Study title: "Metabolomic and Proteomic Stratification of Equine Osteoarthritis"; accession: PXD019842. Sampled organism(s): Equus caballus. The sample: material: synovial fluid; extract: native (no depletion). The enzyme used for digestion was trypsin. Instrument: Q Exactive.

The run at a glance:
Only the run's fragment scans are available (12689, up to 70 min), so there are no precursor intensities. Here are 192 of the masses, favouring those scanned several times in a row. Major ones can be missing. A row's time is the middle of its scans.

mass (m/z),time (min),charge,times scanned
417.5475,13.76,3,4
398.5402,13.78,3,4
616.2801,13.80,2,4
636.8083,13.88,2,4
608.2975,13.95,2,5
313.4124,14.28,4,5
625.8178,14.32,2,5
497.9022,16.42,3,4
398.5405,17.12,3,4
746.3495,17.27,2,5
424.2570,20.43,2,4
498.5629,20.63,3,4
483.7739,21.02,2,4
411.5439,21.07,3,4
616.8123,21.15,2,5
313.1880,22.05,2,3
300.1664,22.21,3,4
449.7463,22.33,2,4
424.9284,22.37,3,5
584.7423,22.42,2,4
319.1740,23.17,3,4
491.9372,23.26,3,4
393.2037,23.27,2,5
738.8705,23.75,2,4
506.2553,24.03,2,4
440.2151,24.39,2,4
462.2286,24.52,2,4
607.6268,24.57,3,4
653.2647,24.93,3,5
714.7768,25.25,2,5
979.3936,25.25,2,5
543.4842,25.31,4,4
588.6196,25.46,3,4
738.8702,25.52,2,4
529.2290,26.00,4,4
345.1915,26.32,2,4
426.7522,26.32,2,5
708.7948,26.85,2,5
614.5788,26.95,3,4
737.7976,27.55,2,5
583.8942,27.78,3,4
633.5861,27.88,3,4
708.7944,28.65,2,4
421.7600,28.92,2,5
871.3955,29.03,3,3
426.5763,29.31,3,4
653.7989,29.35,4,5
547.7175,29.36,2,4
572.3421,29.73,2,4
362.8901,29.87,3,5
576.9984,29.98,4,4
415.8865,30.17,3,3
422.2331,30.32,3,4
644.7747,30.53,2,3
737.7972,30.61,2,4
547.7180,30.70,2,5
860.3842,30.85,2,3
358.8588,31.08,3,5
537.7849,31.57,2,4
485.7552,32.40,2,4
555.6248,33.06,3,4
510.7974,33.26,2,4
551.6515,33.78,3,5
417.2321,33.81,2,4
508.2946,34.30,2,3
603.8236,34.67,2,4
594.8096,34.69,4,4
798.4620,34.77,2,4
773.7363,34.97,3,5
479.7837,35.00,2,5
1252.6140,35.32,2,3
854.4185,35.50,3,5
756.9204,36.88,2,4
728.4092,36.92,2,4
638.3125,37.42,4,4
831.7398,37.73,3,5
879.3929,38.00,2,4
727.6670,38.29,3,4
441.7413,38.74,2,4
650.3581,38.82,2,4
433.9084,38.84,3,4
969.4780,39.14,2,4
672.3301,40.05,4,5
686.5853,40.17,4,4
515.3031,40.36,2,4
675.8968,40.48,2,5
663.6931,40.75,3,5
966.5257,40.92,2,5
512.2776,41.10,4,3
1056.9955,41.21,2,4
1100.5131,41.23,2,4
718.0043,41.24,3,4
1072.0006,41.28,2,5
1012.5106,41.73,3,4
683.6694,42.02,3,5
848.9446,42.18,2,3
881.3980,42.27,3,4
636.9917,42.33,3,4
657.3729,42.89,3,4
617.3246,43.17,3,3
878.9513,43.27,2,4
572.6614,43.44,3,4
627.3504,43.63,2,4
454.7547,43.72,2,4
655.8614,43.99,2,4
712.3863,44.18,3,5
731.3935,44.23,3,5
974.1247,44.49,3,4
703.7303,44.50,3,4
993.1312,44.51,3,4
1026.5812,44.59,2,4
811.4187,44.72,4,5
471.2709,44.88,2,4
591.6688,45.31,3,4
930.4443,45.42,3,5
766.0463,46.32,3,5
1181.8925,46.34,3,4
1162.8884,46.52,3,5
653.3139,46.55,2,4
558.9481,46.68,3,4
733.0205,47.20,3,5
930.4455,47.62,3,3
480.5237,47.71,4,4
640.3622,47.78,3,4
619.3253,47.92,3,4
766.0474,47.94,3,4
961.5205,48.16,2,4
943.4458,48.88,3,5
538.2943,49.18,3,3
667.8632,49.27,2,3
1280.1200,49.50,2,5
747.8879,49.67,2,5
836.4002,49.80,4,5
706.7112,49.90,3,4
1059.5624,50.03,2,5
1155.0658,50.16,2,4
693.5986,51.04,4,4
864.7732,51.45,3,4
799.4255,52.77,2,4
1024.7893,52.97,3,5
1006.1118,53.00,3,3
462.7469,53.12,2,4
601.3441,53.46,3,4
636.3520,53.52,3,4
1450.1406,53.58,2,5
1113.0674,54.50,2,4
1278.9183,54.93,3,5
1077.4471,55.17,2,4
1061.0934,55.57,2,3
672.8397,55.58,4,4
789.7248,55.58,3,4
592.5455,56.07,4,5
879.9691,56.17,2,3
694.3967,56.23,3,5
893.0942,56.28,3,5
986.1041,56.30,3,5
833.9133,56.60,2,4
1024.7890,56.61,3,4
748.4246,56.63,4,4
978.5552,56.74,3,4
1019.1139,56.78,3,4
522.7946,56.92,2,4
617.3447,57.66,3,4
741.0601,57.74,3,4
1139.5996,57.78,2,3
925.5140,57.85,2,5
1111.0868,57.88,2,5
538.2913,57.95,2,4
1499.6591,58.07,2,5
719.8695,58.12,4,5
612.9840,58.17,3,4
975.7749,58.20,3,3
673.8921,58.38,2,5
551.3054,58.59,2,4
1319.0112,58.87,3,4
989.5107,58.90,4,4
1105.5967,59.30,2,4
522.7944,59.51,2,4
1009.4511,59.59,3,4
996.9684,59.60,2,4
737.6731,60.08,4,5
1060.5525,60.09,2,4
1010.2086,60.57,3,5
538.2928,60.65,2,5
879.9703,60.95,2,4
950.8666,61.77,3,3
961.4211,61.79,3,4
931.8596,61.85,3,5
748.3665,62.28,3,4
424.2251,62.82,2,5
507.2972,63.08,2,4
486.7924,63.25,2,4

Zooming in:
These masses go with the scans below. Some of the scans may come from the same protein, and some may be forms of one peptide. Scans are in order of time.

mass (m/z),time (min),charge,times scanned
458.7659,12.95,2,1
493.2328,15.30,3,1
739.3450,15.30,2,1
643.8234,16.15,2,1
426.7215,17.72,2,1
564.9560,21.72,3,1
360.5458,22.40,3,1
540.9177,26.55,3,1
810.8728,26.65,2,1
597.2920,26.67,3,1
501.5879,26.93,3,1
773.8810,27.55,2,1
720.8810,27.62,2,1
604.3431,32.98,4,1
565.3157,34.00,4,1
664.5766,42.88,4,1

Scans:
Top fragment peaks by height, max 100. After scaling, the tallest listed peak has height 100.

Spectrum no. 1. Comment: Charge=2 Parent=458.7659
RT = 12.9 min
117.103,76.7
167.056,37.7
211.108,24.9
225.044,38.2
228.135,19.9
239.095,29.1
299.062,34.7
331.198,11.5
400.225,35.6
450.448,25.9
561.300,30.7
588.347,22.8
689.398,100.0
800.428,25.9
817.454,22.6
Ranked matches:
1. VQTTRPSK, 98%
Assignments: y3 +PSK at 331.20, y5 +TR at 588.35, y6 +T at 689.40, y7 +Q at 817.45, b2 +VQ at 228.14, y7-17 at 800.43, y7-18^2 at 400.23, b2-17 at 211.11

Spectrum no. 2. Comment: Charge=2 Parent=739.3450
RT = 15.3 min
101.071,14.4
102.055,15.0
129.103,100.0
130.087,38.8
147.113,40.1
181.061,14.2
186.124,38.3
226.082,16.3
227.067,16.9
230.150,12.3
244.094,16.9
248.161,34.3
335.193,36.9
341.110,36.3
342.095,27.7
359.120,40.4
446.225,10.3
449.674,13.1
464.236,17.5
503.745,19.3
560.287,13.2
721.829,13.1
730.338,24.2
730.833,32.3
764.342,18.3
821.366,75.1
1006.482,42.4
Ranked matches:
1. QDDLGKGGNEESTK, 99%
Assignments: y1 +K at 147.11, y2 +T at 248.16, y3 +S at 335.19, y4 +E at 464.24, y7 +GNE at 764.34, y8 +G at 821.37, y10 +GK at 1006.48, y10^2 at 503.75, y11^2 +L at 560.29, b2 +QD at 244.09, b3 +D at 359.12, y1-18 at 129.10, y1-17 at 130.09, y2-18 at 230.15, y4-18 at 446.23, b2-18 at 226.08, b2-17 at 227.07, b3-18 at 341.11, b3-17 at 342.10, a1 at 101.07, parent-18^2 at 730.34, parent-17^2 at 730.83, int GK at 186.12, imm(E) at 102.06

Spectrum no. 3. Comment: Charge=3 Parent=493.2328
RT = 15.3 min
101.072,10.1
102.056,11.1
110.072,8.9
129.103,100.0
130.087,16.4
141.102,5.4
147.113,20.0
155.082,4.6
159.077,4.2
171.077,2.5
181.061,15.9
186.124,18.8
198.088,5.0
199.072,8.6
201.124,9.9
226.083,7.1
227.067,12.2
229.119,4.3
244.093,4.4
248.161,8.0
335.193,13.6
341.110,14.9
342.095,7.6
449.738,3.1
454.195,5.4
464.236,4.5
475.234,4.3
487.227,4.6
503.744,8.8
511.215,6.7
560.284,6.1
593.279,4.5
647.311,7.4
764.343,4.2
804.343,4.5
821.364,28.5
Same neutral mass as scan 2, at another charge and at about the same time. Shared peaks include scan 2's y1, y2, y3, y4, y7, y8, y10^2 and y11^2.
Ranked matches:
1. QDDLGKGGNEESTK, 99%
Assignments: y1 +K at 147.11, y2 +T at 248.16, y3 +S at 335.19, y4 +E at 464.24, y5 +E at 593.28, y7 +GN at 764.34, y8 +G at 821.36, y9^2 +K at 475.23, y10^2 +G at 503.74, y11^2 +L at 560.28, b2 +QD at 244.09, y1-18 at 129.10, y1-17 at 130.09, y8-17 at 804.34, b2-18 at 226.08, b2-17 at 227.07, b3-18 at 341.11, b3-17 at 342.10, b4-18 at 454.20, b5-18 at 511.22, a1 at 101.07, parent-18^3 at 487.23, int GK at 186.12, int DL-28 at 201.12, int DL at 229.12, imm(E) at 102.06

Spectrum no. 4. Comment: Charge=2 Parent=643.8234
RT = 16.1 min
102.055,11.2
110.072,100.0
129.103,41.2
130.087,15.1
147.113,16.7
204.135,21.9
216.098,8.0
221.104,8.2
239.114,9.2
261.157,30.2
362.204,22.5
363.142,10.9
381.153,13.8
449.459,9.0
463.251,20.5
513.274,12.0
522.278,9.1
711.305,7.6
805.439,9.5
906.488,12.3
Ranked matches:
1. NEHTTQITTGGK, 99%
Assignments: y1 +K at 147.11, y2 +G at 204.14, y3 +G at 261.16, y4 +T at 362.20, y5 +T at 463.25, y8 +TQI at 805.44, y9 +T at 906.49, y10^2 +H at 522.28, b3 +NEH at 381.15, b6 +TTQ at 711.31, y1-18 at 129.10, y1-17 at 130.09, y10-18^2 at 513.27, b3-18 at 363.14, a2 at 216.10, int HT-18 at 221.10, int HT at 239.11, imm(E) at 102.06, imm(H) at 110.07

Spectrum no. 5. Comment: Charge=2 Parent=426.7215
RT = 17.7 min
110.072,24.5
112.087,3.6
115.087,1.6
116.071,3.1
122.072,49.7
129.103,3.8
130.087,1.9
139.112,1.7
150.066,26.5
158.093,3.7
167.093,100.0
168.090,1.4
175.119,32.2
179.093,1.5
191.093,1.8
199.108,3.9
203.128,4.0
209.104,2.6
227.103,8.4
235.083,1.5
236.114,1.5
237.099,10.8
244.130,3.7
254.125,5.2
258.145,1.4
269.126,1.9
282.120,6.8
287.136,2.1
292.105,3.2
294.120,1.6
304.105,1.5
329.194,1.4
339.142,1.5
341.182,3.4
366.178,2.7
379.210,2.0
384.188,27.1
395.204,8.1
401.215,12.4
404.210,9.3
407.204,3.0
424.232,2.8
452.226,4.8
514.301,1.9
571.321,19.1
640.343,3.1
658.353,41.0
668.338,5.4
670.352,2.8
Ranked matches:
1. H[Carbamidomethyl]SGIPER, 50%
2. [Carbamidomethyl]-HSGIPER, 40%
The peaks do not settle the modification site.
Assignments for the first candidate: y1 +R at 175.12, y3 +PE at 401.22, y4 +I at 514.30, y5 +G at 571.32, y6 +S at 658.35, b2 +H[Carbamidomethyl]S at 282.12, b3 +G at 339.14, b4 +I at 452.23, y1-17 at 158.09, y2-17 at 287.14, y3-17 at 384.19, y6-18 at 640.34, a1 at 167.09, a2 at 254.13, a4 at 424.23, int PE-28 at 199.11, int PE at 227.10, int SGI at 258.15, imm(H) at 110.07, imm(R-17) at 112.09

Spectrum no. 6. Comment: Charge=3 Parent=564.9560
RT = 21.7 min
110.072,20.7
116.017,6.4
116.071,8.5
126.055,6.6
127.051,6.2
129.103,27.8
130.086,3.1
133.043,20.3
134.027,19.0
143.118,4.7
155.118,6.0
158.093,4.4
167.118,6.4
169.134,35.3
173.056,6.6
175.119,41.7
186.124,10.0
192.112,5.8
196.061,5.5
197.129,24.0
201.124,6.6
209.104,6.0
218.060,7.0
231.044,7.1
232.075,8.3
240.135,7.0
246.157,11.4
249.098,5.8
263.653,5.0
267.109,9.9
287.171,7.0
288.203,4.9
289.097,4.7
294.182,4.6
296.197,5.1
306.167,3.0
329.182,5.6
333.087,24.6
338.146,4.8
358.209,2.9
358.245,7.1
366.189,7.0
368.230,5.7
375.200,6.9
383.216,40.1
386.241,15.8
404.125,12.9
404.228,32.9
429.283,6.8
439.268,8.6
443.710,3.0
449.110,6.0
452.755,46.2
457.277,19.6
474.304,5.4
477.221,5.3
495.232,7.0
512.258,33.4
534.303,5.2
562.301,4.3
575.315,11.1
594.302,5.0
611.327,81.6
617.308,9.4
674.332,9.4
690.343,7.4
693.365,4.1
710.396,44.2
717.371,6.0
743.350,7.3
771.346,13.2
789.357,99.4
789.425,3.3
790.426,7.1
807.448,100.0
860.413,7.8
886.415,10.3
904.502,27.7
Ranked matches:
1. KGTVAC[Carbamidomethyl]GDPPVVEHAR, 99%
Assignments: y1 +R at 175.12, y2 +A at 246.16, y3 +H at 383.22, y3^2 at 192.11, y4 +E at 512.26, y5 +V at 611.33, y5^2 at 306.17, y6 +V at 710.40, y7 +P at 807.45, y7^2 at 404.23, y8 +P at 904.50, y8^2 at 452.76, b2 +KG at 186.12, b3 +T at 287.17, b4 +V at 386.24, b5 +A at 457.28, b6 +C[Carbamidomethyl] at 617.31, b7 +G at 674.33, b8 +D at 789.36, b9 +P at 886.42, b9^2 at 443.71, y1-17 at 158.09, y3-17 at 366.19, y4-17 at 495.23, y5-17 at 594.30, y6-17 at 693.37, y7-17 at 790.43, b4-18 at 368.23, b5-18 at 439.27, b8-18 at 771.35, a4 at 358.25, a5 at 429.28, int PV-28 at 169.13, int GD at 173.06, int PV at 197.13, int TV at 201.12, int HA at 209.10, int C[Carbamidomethyl]G at 218.06, int AC[Carbamidomethyl] at 232.08, int EH-18 at 249.10, int EH at 267.11, int AC[Carbamidomethyl]G at 289.10, int PPV at 294.18, int PVV at 296.20, int GTVA at 329.18, int C[Carbamidomethyl]GD at 333.09, int EHA at 338.15, int AC[Carbamidomethyl]GD at 404.13, int PVVEH at 562.30, imm(H) at 110.07, imm(C(cam)) at 133.04

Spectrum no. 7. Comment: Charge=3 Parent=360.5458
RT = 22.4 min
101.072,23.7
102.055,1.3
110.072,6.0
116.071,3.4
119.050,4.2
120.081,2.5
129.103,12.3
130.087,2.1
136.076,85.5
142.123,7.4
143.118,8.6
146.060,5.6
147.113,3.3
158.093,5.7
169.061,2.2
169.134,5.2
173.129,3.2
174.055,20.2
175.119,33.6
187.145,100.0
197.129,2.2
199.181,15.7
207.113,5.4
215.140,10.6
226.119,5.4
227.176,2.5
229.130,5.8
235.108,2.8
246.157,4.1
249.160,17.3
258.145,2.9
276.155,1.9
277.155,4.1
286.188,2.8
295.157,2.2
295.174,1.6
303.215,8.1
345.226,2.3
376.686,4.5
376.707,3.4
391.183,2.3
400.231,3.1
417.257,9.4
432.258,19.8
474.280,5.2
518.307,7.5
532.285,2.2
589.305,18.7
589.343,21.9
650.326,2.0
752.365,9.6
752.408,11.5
Ranked matches:
1. TLIYATNKR, 99%
Assignments: y1 +R at 175.12, y2 +K at 303.22, y3 +N at 417.26, y4 +T at 518.31, y5 +A at 589.34, y5^2 at 295.17, y6 +Y at 752.41, y6^2 at 376.71, b2 +TL at 215.14, y1-17 at 158.09, y2-17 at 286.19, y3-17 at 400.23, b2-18 at 197.13, a2 at 187.15, int LI-28 at 199.18, int YA-28 at 207.11, int LI at 227.18, int YA at 235.11, int IY-28 at 249.16, int IY at 277.16, imm(Y) at 136.08

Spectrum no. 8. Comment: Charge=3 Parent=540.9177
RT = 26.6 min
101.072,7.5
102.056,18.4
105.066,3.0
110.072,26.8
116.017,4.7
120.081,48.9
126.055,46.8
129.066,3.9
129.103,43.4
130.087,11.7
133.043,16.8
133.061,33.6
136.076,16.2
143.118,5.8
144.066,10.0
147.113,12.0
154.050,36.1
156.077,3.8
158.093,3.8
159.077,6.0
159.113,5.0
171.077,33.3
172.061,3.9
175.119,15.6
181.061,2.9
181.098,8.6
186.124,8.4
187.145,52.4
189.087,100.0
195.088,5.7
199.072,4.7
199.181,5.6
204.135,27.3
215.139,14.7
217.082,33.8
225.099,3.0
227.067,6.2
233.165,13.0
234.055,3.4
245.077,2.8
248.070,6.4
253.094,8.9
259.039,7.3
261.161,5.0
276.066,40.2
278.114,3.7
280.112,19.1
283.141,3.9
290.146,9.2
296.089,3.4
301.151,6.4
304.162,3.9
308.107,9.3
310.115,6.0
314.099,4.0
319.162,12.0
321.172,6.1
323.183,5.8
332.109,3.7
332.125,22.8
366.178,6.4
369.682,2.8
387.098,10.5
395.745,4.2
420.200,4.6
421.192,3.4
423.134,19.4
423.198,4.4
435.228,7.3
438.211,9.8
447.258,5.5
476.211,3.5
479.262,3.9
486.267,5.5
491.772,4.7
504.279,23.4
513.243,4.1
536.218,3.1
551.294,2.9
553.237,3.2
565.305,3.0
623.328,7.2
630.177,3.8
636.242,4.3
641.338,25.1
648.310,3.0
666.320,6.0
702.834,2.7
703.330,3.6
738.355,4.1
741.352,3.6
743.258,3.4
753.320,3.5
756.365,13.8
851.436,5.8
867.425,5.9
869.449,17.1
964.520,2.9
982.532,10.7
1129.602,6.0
Ranked matches:
1. SEDC[Carbamidomethyl]FILDHGKDGK, 99%
Assignments: y1 +K at 147.11, y2 +G at 204.14, y3 +D at 319.16, y4 +K at 447.26, y5 +G at 504.28, y6 +H at 641.34, y6^2 at 321.17, y7 +D at 756.37, y8 +L at 869.45, y8^2 at 435.23, y9 +I at 982.53, y9^2 at 491.77, y10 +F at 1129.60, y10^2 at 565.31, y12^2 +DC[Carbamidomethyl] at 702.83, b2 +SE at 217.08, b3 +D at 332.11, y1-18 at 129.10, y1-17 at 130.09, y2-18 at 186.12, y3-18 at 301.15, y5-18 at 486.27, y6-18 at 623.33, y7-18 at 738.36, y7-18^2 at 369.68, y8-18 at 851.44, y9-18 at 964.52, b2-18 at 199.07, b3-18 at 314.10, a2 at 189.09, int DHG at 310.12, int HGK at 323.18, int LDH at 366.18, int C[Carbamidomethyl]FI at 421.19, int DC[Carbamidomethyl]F at 423.13, int LDHG at 423.20, int DHGK at 438.21, int ILDH at 479.26, int DC[Carbamidomethyl]FI at 536.22, imm(E) at 102.06, imm(H) at 110.07, imm(F) at 120.08, imm(C(cam)) at 133.04, y12^2 iso1 at 703.33

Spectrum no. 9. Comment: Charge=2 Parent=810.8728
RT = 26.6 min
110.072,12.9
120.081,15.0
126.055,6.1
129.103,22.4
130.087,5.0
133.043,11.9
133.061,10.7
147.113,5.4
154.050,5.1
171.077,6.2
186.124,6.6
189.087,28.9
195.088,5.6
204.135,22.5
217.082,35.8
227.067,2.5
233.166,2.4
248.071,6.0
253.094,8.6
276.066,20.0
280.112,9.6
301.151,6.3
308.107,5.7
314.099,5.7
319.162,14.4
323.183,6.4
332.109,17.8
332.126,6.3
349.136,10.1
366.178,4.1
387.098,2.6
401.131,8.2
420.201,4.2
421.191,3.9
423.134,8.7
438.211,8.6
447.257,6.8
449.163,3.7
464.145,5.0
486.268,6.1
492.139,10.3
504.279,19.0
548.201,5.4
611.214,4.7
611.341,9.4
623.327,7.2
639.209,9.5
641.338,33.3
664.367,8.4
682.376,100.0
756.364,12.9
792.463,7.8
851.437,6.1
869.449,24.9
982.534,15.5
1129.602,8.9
Same neutral mass as scan 8, at another charge and at about the same time. Shared peaks include that scan's y3, y4, y5, y6, y7, y8, y9 and y10.
Ranked matches:
1. SEDC[Carbamidomethyl]FILDHGKDGK, 99%
Assignments: y1 +K at 147.11, y2 +G at 204.14, y3 +D at 319.16, y4 +K at 447.26, y5 +G at 504.28, y6 +H at 641.34, y7 +D at 756.36, y8 +L at 869.45, y9 +I at 982.53, y10 +F at 1129.60, b2 +SE at 217.08, b3 +D at 332.11, b4 +C[Carbamidomethyl] at 492.14, b5 +F at 639.21, y1-18 at 129.10, y1-17 at 130.09, y2-18 at 186.12, y3-18 at 301.15, y5-18 at 486.27, y6-18 at 623.33, y8-18 at 851.44, b3-18 at 314.10, a2 at 189.09, a4 at 464.15, a5 at 611.21, int HG at 195.09, int DC[Carbamidomethyl]-28 at 248.07, int DH at 253.09, int DC[Carbamidomethyl] at 276.07, int C[Carbamidomethyl]F-28 at 280.11, int C[Carbamidomethyl]F at 308.11, int HGK at 323.18, int LDH at 366.18, int C[Carbamidomethyl]FI at 421.19, int DC[Carbamidomethyl]F at 423.13, int DHGK at 438.21, imm(H) at 110.07, imm(F) at 120.08, imm(C(cam)) at 133.04

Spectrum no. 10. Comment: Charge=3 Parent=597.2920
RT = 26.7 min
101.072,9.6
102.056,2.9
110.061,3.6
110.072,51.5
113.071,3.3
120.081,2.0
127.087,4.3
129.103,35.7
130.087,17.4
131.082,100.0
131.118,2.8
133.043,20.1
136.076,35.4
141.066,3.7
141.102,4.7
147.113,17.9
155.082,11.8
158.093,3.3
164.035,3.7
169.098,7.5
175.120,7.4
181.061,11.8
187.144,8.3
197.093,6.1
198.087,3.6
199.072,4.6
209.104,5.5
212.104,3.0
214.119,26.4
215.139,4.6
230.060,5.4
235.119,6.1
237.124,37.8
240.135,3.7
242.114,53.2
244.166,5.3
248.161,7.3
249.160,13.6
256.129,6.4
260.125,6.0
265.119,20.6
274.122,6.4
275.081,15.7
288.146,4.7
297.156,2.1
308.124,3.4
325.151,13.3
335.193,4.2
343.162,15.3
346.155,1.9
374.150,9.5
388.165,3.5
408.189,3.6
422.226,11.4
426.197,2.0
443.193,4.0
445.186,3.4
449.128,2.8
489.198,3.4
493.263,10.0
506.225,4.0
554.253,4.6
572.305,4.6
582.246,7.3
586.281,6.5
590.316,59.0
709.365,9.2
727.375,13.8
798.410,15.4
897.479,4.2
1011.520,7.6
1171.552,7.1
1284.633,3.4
Ranked matches:
1. [Delta:H(2)C(2)]-SQTYIC[Carbamidomethyl]NVAHPASSTK, 85%
Assignments: y1 +K at 147.11, y2 +T at 248.16, y3 +S at 335.19, y4 +S at 422.23, y5 +A at 493.26, y6 +P at 590.32, y7 +H at 727.38, y8 +A at 798.41, y9 +V at 897.48, y10 +N at 1011.52, y11 +C[Carbamidomethyl] at 1171.55, y11^2 at 586.28, y12 +I at 1284.63, b2 +[Delta:H(2)C(2)]-SQ at 242.11, b3 +T at 343.16, b4 +Y at 506.23, y1-18 at 129.10, y1-17 at 130.09, y6-18 at 572.31, y7-18 at 709.37, b3-18 at 325.15, b4-17 at 489.20, a2 at 214.12, int PA-28 at 141.10, int PA at 169.10, int AH at 209.10, int HP at 235.12, int TY-28 at 237.12, int PAS at 256.13, int TY at 265.12, int IC[Carbamidomethyl] at 274.12, int C[Carbamidomethyl]N at 275.08, int C[Carbamidomethyl]NV at 374.15, int IC[Carbamidomethyl]N at 388.17, int C[Carbamidomethyl]NVA at 445.19, imm(Q) at 101.07, imm(H) at 110.07, imm(C(cam)) at 133.04, imm(Y) at 136.08

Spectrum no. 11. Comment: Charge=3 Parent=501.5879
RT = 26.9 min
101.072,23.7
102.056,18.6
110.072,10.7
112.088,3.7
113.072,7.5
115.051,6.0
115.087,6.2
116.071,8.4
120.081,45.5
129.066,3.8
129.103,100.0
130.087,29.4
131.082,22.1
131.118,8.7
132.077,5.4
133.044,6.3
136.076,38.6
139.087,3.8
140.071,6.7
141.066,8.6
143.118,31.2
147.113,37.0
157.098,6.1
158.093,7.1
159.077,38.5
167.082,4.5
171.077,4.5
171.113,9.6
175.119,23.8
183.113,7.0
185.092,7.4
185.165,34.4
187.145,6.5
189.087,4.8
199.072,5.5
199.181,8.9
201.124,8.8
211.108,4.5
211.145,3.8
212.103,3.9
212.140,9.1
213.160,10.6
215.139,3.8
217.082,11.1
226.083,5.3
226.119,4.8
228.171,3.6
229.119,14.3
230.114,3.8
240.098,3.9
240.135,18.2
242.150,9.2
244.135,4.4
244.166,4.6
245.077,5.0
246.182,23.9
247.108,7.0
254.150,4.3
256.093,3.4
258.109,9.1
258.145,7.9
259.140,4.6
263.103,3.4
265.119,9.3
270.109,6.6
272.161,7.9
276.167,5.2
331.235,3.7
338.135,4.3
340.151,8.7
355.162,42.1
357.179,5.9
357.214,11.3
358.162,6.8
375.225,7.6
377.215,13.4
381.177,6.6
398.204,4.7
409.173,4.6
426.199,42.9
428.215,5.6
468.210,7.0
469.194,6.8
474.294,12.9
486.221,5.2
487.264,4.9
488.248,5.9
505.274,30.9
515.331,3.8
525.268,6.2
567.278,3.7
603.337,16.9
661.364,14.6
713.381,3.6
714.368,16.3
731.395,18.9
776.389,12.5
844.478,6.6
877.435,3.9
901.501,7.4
Ranked matches:
1. [Delta:H(2)C(2)]-VNDAVTTDGVQTTR, 90%
Assignments: y1 +R at 175.12, y2 +T at 276.17, y3 +T at 377.22, y4 +Q at 505.27, y6 +GV at 661.36, y7 +D at 776.39, y8 +T at 877.44, b2 +[Delta:H(2)C(2)]-VN at 240.14, b3 +D at 355.16, b4 +A at 426.20, b5 +V at 525.27, y1-17 at 158.09, y2-17 at 259.14, y4-18 at 487.26, y4-17 at 488.25, y4-18^2 at 244.14, b3-17 at 338.14, b4-17 at 409.17, a2 at 212.14, a4 at 398.20, int AVT-18 at 254.15, int AVT at 272.16, imm(Q) at 101.07, imm(R-17) at 112.09

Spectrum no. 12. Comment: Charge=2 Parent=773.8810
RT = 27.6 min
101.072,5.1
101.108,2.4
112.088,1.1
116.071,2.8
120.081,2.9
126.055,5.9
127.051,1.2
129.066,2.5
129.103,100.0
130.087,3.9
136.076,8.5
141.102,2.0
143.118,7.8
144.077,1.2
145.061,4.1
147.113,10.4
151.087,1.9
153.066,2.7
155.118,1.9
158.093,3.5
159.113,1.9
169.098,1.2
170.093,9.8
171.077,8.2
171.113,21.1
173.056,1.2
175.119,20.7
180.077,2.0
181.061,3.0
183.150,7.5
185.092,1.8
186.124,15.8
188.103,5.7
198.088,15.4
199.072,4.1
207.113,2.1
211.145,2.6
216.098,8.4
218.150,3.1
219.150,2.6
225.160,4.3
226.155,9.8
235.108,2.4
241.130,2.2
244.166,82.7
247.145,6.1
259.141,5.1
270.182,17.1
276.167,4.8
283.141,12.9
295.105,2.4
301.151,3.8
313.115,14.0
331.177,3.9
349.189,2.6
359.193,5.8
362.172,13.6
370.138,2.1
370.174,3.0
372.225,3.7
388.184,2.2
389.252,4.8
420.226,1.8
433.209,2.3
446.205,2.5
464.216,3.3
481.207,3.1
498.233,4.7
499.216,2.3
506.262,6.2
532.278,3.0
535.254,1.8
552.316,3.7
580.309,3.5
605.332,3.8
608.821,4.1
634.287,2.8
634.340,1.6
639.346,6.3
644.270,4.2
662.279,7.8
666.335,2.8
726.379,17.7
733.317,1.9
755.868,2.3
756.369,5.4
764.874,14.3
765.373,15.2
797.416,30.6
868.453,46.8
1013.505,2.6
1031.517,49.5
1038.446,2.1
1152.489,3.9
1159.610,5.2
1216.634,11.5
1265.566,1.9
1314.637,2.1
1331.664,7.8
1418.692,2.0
Ranked matches:
1. QSN[Deamidated]GKYAASSYLTR, 99%
Assignments: y1 +R at 175.12, y2 +T at 276.17, y3 +L at 389.25, y4 +Y at 552.32, y5 +S at 639.35, y6 +S at 726.38, y7 +A at 797.42, y8 +A at 868.45, y9 +Y at 1031.52, y10 +K at 1159.61, y10^2 at 580.31, y11 +G at 1216.63, y11^2 at 608.82, y12 +N[Deamidated] at 1331.66, y12^2 at 666.34, y13 +S at 1418.69, b2 +QS at 216.10, y1-17 at 158.09, y2-17 at 259.14, y3-17 at 372.23, y9-18 at 1013.51, y12-17 at 1314.64, b2-18 at 198.09, b2-17 at 199.07, b3-18 at 313.12, b4-18 at 370.14, b5-17 at 499.22, b6-17 at 662.28, b7-17 at 733.32, a1 at 101.07, a2 at 188.10, parent-18^2 at 764.87, parent-17^2 at 765.37, int N[Deamidated]G-28 at 145.06, int N[Deamidated]G at 173.06, int GK at 186.12, int YA-28 at 207.11, int YA at 235.11, int N[Deamidated]GK at 301.15, int GKY at 349.19, int SN[Deamidated]GK at 388.18, int GKYA at 420.23, int N[Deamidated]GKY at 464.22, imm(K) at 101.11, imm(R-17) at 112.09, imm(Y) at 136.08

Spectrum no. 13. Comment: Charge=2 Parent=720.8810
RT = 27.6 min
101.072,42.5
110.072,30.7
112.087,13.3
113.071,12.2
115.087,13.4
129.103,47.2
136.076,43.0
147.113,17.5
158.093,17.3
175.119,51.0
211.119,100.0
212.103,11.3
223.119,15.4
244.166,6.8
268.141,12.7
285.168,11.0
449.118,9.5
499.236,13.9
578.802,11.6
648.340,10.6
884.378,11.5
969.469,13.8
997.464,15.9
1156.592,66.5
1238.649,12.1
Ranked matches:
1. [Carbamidomethyl]-ARPNC[Carbamidomethyl]GGNLLGVR, 35%
Assignments: y1 +R at 175.12, y11 at 1156.59, y11^2 at 578.80, b2 +[Carbamidomethyl]-AR at 285.17, b8 at 884.38, b9 +L at 997.46, b9^2 at 499.24, y1-17 at 158.09, y12-17^2 at 648.34, b2-17 at 268.14, a1 at 101.07, a9 at 969.47, int PN at 212.10, imm(R-17) at 112.09

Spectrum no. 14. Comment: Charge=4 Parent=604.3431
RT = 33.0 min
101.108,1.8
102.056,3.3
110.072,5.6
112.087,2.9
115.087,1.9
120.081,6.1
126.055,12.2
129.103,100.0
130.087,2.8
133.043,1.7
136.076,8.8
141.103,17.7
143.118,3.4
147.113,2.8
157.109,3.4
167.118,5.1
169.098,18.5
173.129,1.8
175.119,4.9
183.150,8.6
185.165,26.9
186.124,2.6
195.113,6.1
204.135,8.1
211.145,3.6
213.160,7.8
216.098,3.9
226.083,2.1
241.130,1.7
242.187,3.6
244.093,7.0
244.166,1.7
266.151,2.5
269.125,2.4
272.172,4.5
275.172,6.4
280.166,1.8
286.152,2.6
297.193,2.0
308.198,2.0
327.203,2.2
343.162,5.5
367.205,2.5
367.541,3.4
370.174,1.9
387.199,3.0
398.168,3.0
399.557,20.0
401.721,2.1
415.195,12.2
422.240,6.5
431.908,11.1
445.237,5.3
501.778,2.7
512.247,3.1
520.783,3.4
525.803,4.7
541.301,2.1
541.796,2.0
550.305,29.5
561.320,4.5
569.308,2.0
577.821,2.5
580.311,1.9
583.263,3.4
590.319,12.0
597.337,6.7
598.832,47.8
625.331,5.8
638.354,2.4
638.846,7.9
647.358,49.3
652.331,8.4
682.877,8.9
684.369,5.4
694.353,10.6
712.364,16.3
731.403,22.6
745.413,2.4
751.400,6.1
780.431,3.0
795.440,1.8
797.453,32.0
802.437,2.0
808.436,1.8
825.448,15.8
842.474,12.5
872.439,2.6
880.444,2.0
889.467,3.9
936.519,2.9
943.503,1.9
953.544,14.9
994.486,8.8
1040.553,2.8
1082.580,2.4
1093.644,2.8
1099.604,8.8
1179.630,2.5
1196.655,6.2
Ranked matches:
1. REEPLSLKPAPPPISGPGYRPR, 99%
Assignments: y1 +R at 175.12, y2 +P at 272.17, y6 at 745.41, y7 +G at 802.44, y7^2 at 401.72, y8 +S at 889.47, y8^2 at 445.24, y9^2 +I at 501.78, y10 +P at 1099.60, y10^2 at 550.31, y10^3 at 367.21, y11 +P at 1196.66, y11^2 at 598.83, y11^3 at 399.56, y12^2 +P at 647.36, y12^3 at 431.91, y13^2 +A at 682.88, y14^2 +P at 731.40, y17^3 +SLK at 597.34, b2 +RE at 286.15, b3 +E at 415.20, b4 +P at 512.25, b5 +L at 625.33, b6 +S at 712.36, b7 +L at 825.45, b8 +K at 953.54, b9^2 +P at 525.80, b10^2 +A at 561.32, y1-18 at 157.11, y8-17 at 872.44, y10-17 at 1082.58, y10-18^2 at 541.30, y10-17^2 at 541.80, y11-17 at 1179.63, y11-17^2 at 590.32, y12-18^2 at 638.35, y12-17^2 at 638.85, b2-17 at 269.13, b3-17 at 398.17, b6-18 at 694.35, b8-17 at 936.52, a3 at 387.20, a6 at 684.37, a7 at 797.45, int PA-28 at 141.10, int PP-28 at 167.12, int PA at 169.10, int PL-28 at 183.15, int PP at 195.11, int PL at 211.15, int LK at 242.19, int PAP at 266.15, int KPA at 297.19, int PPI at 308.20, imm(K) at 101.11, imm(E) at 102.06, imm(R-17) at 112.09, imm(Y) at 136.08, y10^3 iso1 at 367.54

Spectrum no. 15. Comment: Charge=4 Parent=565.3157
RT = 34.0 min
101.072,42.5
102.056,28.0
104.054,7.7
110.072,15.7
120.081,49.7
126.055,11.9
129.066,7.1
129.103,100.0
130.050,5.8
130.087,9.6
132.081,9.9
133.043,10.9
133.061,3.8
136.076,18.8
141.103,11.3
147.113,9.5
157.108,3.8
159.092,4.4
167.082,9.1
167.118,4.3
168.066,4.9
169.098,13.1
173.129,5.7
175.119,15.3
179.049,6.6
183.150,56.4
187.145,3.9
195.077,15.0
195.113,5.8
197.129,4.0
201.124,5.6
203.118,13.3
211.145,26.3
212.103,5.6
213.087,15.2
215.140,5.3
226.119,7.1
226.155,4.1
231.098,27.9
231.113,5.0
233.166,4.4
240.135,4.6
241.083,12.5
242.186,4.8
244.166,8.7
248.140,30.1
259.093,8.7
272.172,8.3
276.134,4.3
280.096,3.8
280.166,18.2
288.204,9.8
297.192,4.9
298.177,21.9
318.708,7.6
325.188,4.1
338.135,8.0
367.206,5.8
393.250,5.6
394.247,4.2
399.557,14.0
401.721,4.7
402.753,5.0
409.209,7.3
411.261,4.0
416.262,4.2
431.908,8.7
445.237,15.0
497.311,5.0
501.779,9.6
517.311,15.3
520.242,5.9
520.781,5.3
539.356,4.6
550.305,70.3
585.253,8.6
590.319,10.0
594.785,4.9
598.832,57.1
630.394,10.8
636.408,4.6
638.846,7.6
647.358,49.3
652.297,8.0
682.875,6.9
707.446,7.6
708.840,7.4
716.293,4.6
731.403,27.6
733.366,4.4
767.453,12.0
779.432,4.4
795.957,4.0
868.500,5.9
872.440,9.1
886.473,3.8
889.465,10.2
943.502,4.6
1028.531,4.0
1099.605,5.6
Relative to scan 14, the neutral mass is about 156.11 Da lighter. Shared peaks include that scan's y10^2, y10^3, y11^2, y11^3, y12^2, y12^3, y13^2 and y14^2.
Ranked matches:
1. EEPLSLKPAPPPISGPGYRPR, 99%
Assignments: y1 +R at 175.12, y2 +P at 272.17, y7^2 at 401.72, y8 +S at 889.47, y8^2 at 445.24, y9^2 +I at 501.78, y10 +P at 1099.61, y10^2 at 550.31, y10^3 at 367.21, y11^2 +P at 598.83, y11^3 at 399.56, y12^2 +P at 647.36, y12^3 at 431.91, y13^2 +A at 682.88, y14^2 +P at 731.40, b2 +EE at 259.09, y1-18 at 157.11, y8-17 at 872.44, y11-17^2 at 590.32, y12-17^2 at 638.85, b2-18 at 241.08, b3-18 at 338.14, b7-18 at 779.43, a1 at 102.06, a2 at 231.10, int GPG at 212.10, int PLS-18 at 280.17, int KPA at 297.19, int PLS at 298.18, int KPAP at 394.25, int PLSL at 411.26, int PLSLK at 539.36, int PLSLKP at 636.41, imm(Y) at 136.08

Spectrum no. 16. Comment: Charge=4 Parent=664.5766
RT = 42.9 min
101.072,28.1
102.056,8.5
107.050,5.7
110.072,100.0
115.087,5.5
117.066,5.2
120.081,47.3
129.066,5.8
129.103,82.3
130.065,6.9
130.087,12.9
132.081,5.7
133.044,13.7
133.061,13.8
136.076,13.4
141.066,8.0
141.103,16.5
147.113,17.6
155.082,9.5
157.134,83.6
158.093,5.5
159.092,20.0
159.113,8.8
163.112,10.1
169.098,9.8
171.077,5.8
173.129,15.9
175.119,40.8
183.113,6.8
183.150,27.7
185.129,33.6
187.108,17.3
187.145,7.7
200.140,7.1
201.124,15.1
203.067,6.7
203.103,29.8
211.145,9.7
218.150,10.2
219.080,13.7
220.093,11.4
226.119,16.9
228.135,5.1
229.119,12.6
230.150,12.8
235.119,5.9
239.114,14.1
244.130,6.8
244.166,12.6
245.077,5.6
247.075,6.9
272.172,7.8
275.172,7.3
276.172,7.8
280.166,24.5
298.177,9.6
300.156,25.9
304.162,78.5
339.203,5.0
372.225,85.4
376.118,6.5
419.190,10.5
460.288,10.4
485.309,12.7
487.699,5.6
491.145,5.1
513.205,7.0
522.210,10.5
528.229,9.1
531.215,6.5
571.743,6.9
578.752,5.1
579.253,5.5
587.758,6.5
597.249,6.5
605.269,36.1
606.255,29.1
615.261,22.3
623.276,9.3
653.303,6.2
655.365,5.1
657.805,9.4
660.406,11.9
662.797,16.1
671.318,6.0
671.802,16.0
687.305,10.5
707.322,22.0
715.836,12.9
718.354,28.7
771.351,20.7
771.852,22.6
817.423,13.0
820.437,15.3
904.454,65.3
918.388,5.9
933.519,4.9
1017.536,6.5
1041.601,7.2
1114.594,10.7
Ranked matches:
1. APHSC[Carbamidomethyl]HVEHSSLAQPLSVLWDER, 75%
Assignments: y1 +R at 175.12, y2 +E at 304.16, y3 +D at 419.19, y4 +W at 605.27, y5 +L at 718.35, y6 +V at 817.42, y7 +S at 904.45, y8 +L at 1017.54, y9 +P at 1114.59, b2 +AP at 169.10, b8 at 918.39, b9^2 +H at 528.23, b10^2 +S at 571.74, b11^2 +S at 615.26, b12^2 +L at 671.80, b13^2 +A at 707.32, b14^2 +Q at 771.35, y1-17 at 158.09, b11-18^2 at 606.26, b12-18^2 at 662.80, a2 at 141.10, int PLS-18 at 280.17, int PLS at 298.18, int QPL at 339.20, imm(Q) at 101.07, imm(E) at 102.06, imm(H) at 110.07, imm(C(cam)) at 133.04, imm(W) at 159.09, b14^2 iso1 at 771.85

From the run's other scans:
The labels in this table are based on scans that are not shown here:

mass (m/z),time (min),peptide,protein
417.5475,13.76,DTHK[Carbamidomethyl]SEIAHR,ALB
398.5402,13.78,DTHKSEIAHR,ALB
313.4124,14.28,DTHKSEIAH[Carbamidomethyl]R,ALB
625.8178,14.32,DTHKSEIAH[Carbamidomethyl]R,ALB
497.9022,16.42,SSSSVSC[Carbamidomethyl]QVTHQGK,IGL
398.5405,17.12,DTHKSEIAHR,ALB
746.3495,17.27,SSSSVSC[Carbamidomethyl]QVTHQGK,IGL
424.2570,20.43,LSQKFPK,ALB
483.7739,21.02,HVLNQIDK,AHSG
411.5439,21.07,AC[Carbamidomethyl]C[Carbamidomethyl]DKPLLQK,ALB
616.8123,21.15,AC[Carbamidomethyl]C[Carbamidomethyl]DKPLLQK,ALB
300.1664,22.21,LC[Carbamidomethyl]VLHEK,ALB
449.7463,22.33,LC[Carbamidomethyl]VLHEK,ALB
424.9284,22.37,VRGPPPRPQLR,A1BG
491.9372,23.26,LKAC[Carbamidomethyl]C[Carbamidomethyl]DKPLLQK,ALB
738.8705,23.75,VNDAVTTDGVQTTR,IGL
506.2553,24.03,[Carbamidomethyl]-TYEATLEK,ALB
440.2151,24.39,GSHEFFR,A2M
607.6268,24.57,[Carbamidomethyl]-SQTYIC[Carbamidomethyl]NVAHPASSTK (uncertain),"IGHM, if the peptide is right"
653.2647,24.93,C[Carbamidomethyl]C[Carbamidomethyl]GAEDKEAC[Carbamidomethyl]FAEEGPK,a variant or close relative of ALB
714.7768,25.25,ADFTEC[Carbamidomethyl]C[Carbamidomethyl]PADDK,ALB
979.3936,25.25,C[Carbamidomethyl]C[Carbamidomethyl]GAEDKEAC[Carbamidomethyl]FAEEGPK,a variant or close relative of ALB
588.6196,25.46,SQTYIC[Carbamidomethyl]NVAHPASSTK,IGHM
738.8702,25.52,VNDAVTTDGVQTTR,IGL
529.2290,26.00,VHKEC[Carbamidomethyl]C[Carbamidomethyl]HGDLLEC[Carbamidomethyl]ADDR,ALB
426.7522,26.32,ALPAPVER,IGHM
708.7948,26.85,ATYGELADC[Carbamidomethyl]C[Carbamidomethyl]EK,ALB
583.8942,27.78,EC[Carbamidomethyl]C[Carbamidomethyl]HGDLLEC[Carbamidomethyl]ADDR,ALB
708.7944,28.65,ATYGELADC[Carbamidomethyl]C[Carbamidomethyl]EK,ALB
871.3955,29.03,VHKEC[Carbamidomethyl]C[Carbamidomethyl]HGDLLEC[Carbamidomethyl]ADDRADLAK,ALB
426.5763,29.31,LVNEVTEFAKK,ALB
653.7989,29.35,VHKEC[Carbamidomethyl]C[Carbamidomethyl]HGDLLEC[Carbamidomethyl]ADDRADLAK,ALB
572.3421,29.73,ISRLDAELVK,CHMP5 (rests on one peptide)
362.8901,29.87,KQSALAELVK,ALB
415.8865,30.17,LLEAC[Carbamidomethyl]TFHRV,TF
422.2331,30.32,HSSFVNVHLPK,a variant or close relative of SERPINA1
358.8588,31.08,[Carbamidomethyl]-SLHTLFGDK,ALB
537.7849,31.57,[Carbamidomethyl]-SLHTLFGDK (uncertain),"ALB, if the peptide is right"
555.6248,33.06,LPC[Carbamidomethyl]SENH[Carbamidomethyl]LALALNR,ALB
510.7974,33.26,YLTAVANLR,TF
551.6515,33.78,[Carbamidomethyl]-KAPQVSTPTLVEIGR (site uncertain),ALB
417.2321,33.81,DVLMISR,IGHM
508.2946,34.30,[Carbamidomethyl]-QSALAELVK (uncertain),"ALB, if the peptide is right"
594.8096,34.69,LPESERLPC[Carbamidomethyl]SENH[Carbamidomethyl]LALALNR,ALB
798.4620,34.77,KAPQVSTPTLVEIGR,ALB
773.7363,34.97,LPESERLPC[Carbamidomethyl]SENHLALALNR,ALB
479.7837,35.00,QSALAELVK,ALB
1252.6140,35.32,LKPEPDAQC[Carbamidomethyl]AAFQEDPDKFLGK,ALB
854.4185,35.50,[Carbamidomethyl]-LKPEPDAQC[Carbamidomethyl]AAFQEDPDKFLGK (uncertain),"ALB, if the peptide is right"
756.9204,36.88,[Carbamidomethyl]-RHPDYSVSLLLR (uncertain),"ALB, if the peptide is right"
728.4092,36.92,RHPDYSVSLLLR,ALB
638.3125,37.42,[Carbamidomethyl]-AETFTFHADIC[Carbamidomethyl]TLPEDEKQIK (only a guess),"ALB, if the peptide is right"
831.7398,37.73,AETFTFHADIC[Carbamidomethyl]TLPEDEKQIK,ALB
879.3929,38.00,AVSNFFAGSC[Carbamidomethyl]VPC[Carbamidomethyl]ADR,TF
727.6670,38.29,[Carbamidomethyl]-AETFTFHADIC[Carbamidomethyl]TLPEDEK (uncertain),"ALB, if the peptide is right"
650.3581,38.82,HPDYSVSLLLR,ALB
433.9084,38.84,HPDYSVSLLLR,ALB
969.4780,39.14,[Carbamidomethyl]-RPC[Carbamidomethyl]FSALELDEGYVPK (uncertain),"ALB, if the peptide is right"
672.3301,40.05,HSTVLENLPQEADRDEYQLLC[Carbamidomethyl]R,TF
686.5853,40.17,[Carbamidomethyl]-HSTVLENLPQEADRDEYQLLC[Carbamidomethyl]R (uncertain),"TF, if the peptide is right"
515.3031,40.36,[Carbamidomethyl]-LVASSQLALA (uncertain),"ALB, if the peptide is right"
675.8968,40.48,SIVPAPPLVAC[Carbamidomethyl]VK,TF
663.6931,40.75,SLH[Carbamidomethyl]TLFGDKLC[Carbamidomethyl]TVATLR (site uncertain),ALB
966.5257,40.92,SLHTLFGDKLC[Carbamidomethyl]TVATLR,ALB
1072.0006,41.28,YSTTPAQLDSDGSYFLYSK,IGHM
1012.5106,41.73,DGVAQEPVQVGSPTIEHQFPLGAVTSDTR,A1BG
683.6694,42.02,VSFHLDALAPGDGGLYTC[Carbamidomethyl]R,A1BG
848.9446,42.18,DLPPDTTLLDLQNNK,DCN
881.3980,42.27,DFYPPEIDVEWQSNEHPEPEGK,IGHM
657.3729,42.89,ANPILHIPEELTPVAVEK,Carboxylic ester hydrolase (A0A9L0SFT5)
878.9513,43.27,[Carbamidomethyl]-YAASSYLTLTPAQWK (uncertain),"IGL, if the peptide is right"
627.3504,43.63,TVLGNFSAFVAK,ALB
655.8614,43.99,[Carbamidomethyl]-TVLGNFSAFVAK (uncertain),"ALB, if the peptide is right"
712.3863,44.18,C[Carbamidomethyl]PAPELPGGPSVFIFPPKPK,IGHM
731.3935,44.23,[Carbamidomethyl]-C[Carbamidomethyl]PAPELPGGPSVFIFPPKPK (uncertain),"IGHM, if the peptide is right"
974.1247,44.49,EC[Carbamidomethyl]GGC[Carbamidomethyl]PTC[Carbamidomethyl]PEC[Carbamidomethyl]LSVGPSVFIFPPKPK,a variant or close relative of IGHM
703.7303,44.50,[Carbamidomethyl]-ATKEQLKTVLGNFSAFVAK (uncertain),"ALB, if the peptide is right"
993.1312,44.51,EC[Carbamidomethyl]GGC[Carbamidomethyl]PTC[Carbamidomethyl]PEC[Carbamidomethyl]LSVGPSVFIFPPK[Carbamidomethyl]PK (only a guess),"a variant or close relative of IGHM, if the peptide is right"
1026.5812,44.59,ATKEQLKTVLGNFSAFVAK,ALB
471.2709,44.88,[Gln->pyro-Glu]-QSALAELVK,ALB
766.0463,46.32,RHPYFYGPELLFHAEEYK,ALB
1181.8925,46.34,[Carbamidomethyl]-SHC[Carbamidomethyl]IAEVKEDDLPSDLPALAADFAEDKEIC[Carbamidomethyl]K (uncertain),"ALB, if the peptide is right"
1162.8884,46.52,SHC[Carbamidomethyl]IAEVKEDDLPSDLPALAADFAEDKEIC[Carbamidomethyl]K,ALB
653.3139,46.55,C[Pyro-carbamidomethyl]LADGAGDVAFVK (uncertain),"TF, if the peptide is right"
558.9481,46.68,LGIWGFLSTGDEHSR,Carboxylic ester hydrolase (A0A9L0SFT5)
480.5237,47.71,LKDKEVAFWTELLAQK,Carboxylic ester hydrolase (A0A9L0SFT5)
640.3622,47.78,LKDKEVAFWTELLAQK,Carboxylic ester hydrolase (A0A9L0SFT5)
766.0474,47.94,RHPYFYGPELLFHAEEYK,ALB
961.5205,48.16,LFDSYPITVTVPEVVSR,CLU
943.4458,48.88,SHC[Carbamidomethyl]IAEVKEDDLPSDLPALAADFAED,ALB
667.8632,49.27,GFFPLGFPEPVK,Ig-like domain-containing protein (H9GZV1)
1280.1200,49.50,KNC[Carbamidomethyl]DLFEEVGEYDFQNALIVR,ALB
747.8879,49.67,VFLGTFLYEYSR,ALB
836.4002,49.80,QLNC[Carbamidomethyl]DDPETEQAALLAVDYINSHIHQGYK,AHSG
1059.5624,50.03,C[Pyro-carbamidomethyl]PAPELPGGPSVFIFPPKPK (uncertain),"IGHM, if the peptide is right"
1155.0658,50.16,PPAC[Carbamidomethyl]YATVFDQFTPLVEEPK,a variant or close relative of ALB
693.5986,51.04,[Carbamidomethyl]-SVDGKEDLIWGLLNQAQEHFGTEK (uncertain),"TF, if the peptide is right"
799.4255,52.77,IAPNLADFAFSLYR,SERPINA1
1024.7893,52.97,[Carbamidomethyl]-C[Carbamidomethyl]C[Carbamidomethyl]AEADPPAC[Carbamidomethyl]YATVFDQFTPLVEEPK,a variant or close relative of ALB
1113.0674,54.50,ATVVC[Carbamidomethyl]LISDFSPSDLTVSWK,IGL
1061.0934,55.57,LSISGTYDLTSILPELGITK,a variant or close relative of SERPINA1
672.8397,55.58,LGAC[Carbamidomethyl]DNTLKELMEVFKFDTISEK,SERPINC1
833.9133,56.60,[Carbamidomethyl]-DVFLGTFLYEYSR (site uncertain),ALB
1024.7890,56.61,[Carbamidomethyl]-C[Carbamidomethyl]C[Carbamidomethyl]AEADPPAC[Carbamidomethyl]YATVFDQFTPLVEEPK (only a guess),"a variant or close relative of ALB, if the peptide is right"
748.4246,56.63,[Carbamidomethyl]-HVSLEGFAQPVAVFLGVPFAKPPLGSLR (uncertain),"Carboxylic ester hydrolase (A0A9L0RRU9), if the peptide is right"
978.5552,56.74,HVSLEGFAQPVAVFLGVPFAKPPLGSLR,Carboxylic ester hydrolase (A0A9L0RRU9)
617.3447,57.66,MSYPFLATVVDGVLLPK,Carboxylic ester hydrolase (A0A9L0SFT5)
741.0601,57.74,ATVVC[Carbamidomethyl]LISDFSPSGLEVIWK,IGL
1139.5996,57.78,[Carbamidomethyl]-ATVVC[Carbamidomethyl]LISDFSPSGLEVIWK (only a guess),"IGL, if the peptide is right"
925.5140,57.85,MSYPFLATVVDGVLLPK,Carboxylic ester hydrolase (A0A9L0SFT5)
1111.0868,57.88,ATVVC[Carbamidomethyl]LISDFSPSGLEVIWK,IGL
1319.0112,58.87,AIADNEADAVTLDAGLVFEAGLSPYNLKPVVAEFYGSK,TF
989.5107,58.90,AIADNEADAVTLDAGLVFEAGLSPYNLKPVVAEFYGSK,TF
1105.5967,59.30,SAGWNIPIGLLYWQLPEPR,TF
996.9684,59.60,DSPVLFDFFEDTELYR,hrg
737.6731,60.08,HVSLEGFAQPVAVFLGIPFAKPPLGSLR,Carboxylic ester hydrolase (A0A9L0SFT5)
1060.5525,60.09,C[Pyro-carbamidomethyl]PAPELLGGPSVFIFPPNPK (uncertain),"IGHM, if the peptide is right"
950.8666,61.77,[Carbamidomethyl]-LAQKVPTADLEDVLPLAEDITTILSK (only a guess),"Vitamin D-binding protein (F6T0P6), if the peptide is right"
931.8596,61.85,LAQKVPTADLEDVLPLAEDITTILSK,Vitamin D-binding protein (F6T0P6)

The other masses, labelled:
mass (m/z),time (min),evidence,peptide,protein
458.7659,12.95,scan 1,VQTTRPSK,a variant or close relative of IGL
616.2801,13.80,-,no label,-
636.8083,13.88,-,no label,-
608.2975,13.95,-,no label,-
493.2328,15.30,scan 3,QDDLGKGGNEESTK,SOD1
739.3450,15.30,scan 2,QDDLGKGGNEESTK,SOD1
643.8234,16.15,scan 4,NEHTTQITTGGK,PROS1
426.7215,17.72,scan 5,H[Carbamidomethyl]SGIPER (site uncertain),IGL
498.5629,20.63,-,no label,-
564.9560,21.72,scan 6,KGTVAC[Carbamidomethyl]GDPPVVEHAR,ACAN
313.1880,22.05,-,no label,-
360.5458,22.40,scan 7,TLIYATNKR,a variant or close relative of IGL
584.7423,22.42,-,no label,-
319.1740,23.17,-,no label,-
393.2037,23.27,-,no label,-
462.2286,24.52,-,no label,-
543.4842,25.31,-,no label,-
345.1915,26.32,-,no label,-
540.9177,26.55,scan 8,SEDC[Carbamidomethyl]FILDHGKDGK,GSN
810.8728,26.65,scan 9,SEDC[Carbamidomethyl]FILDHGKDGK,GSN
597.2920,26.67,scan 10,[Delta:H(2)C(2)]-SQTYIC[Carbamidomethyl]NVAHPASSTK,IGHM
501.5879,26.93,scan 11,[Delta:H(2)C(2)]-VNDAVTTDGVQTTR,IGL
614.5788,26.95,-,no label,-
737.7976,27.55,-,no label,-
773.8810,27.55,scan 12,QSN[Deamidated]GKYAASSYLTR,IGL
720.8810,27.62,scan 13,[Carbamidomethyl]-ARPNC[Carbamidomethyl]GGNLLGVR (only a guess),"ACAN, if the peptide is right"
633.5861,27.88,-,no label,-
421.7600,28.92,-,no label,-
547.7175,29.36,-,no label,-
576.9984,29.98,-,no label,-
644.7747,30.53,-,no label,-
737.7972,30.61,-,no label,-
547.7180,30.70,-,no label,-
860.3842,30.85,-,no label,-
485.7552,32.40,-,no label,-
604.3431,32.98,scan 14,REEPLSLKPAPPPISGPGYRPR,FGB
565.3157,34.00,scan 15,EEPLSLKPAPPPISGPGYRPR,FGB
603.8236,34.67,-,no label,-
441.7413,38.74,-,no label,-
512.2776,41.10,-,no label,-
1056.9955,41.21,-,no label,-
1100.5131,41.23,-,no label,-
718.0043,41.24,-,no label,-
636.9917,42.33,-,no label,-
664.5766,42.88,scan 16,APHSC[Carbamidomethyl]HVEHSSLAQPLSVLWDER (uncertain),-
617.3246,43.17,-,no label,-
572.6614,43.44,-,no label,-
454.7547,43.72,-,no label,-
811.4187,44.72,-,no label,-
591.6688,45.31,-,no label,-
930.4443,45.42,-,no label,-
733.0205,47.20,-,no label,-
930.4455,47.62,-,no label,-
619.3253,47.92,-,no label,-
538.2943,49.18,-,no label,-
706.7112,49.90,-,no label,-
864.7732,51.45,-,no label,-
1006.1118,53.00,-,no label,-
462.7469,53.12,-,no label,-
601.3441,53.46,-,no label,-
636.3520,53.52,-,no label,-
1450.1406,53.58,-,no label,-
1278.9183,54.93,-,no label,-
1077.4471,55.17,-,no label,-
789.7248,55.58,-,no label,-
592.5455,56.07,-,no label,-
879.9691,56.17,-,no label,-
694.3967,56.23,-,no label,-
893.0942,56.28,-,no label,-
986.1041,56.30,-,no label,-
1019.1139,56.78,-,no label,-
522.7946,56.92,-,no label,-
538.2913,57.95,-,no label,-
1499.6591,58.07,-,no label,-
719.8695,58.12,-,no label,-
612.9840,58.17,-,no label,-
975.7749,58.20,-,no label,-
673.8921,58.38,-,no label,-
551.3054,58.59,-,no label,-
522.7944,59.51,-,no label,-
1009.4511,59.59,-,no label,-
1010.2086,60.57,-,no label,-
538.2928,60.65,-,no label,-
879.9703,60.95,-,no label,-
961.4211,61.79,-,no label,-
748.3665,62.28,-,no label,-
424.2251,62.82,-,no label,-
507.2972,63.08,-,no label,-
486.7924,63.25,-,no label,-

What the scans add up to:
- Scans 1, 7, 11 and 12: 4 peptides of Immmunoglobulin lambda light chain variable region (IGL, A0A0A1E6K4) or of its close relatives.
- Scans 14 and 15: 2 peptides of Fibrinogen beta chain (FGB, F6PH38). These scans cover residues 57-78 of its 495 residues.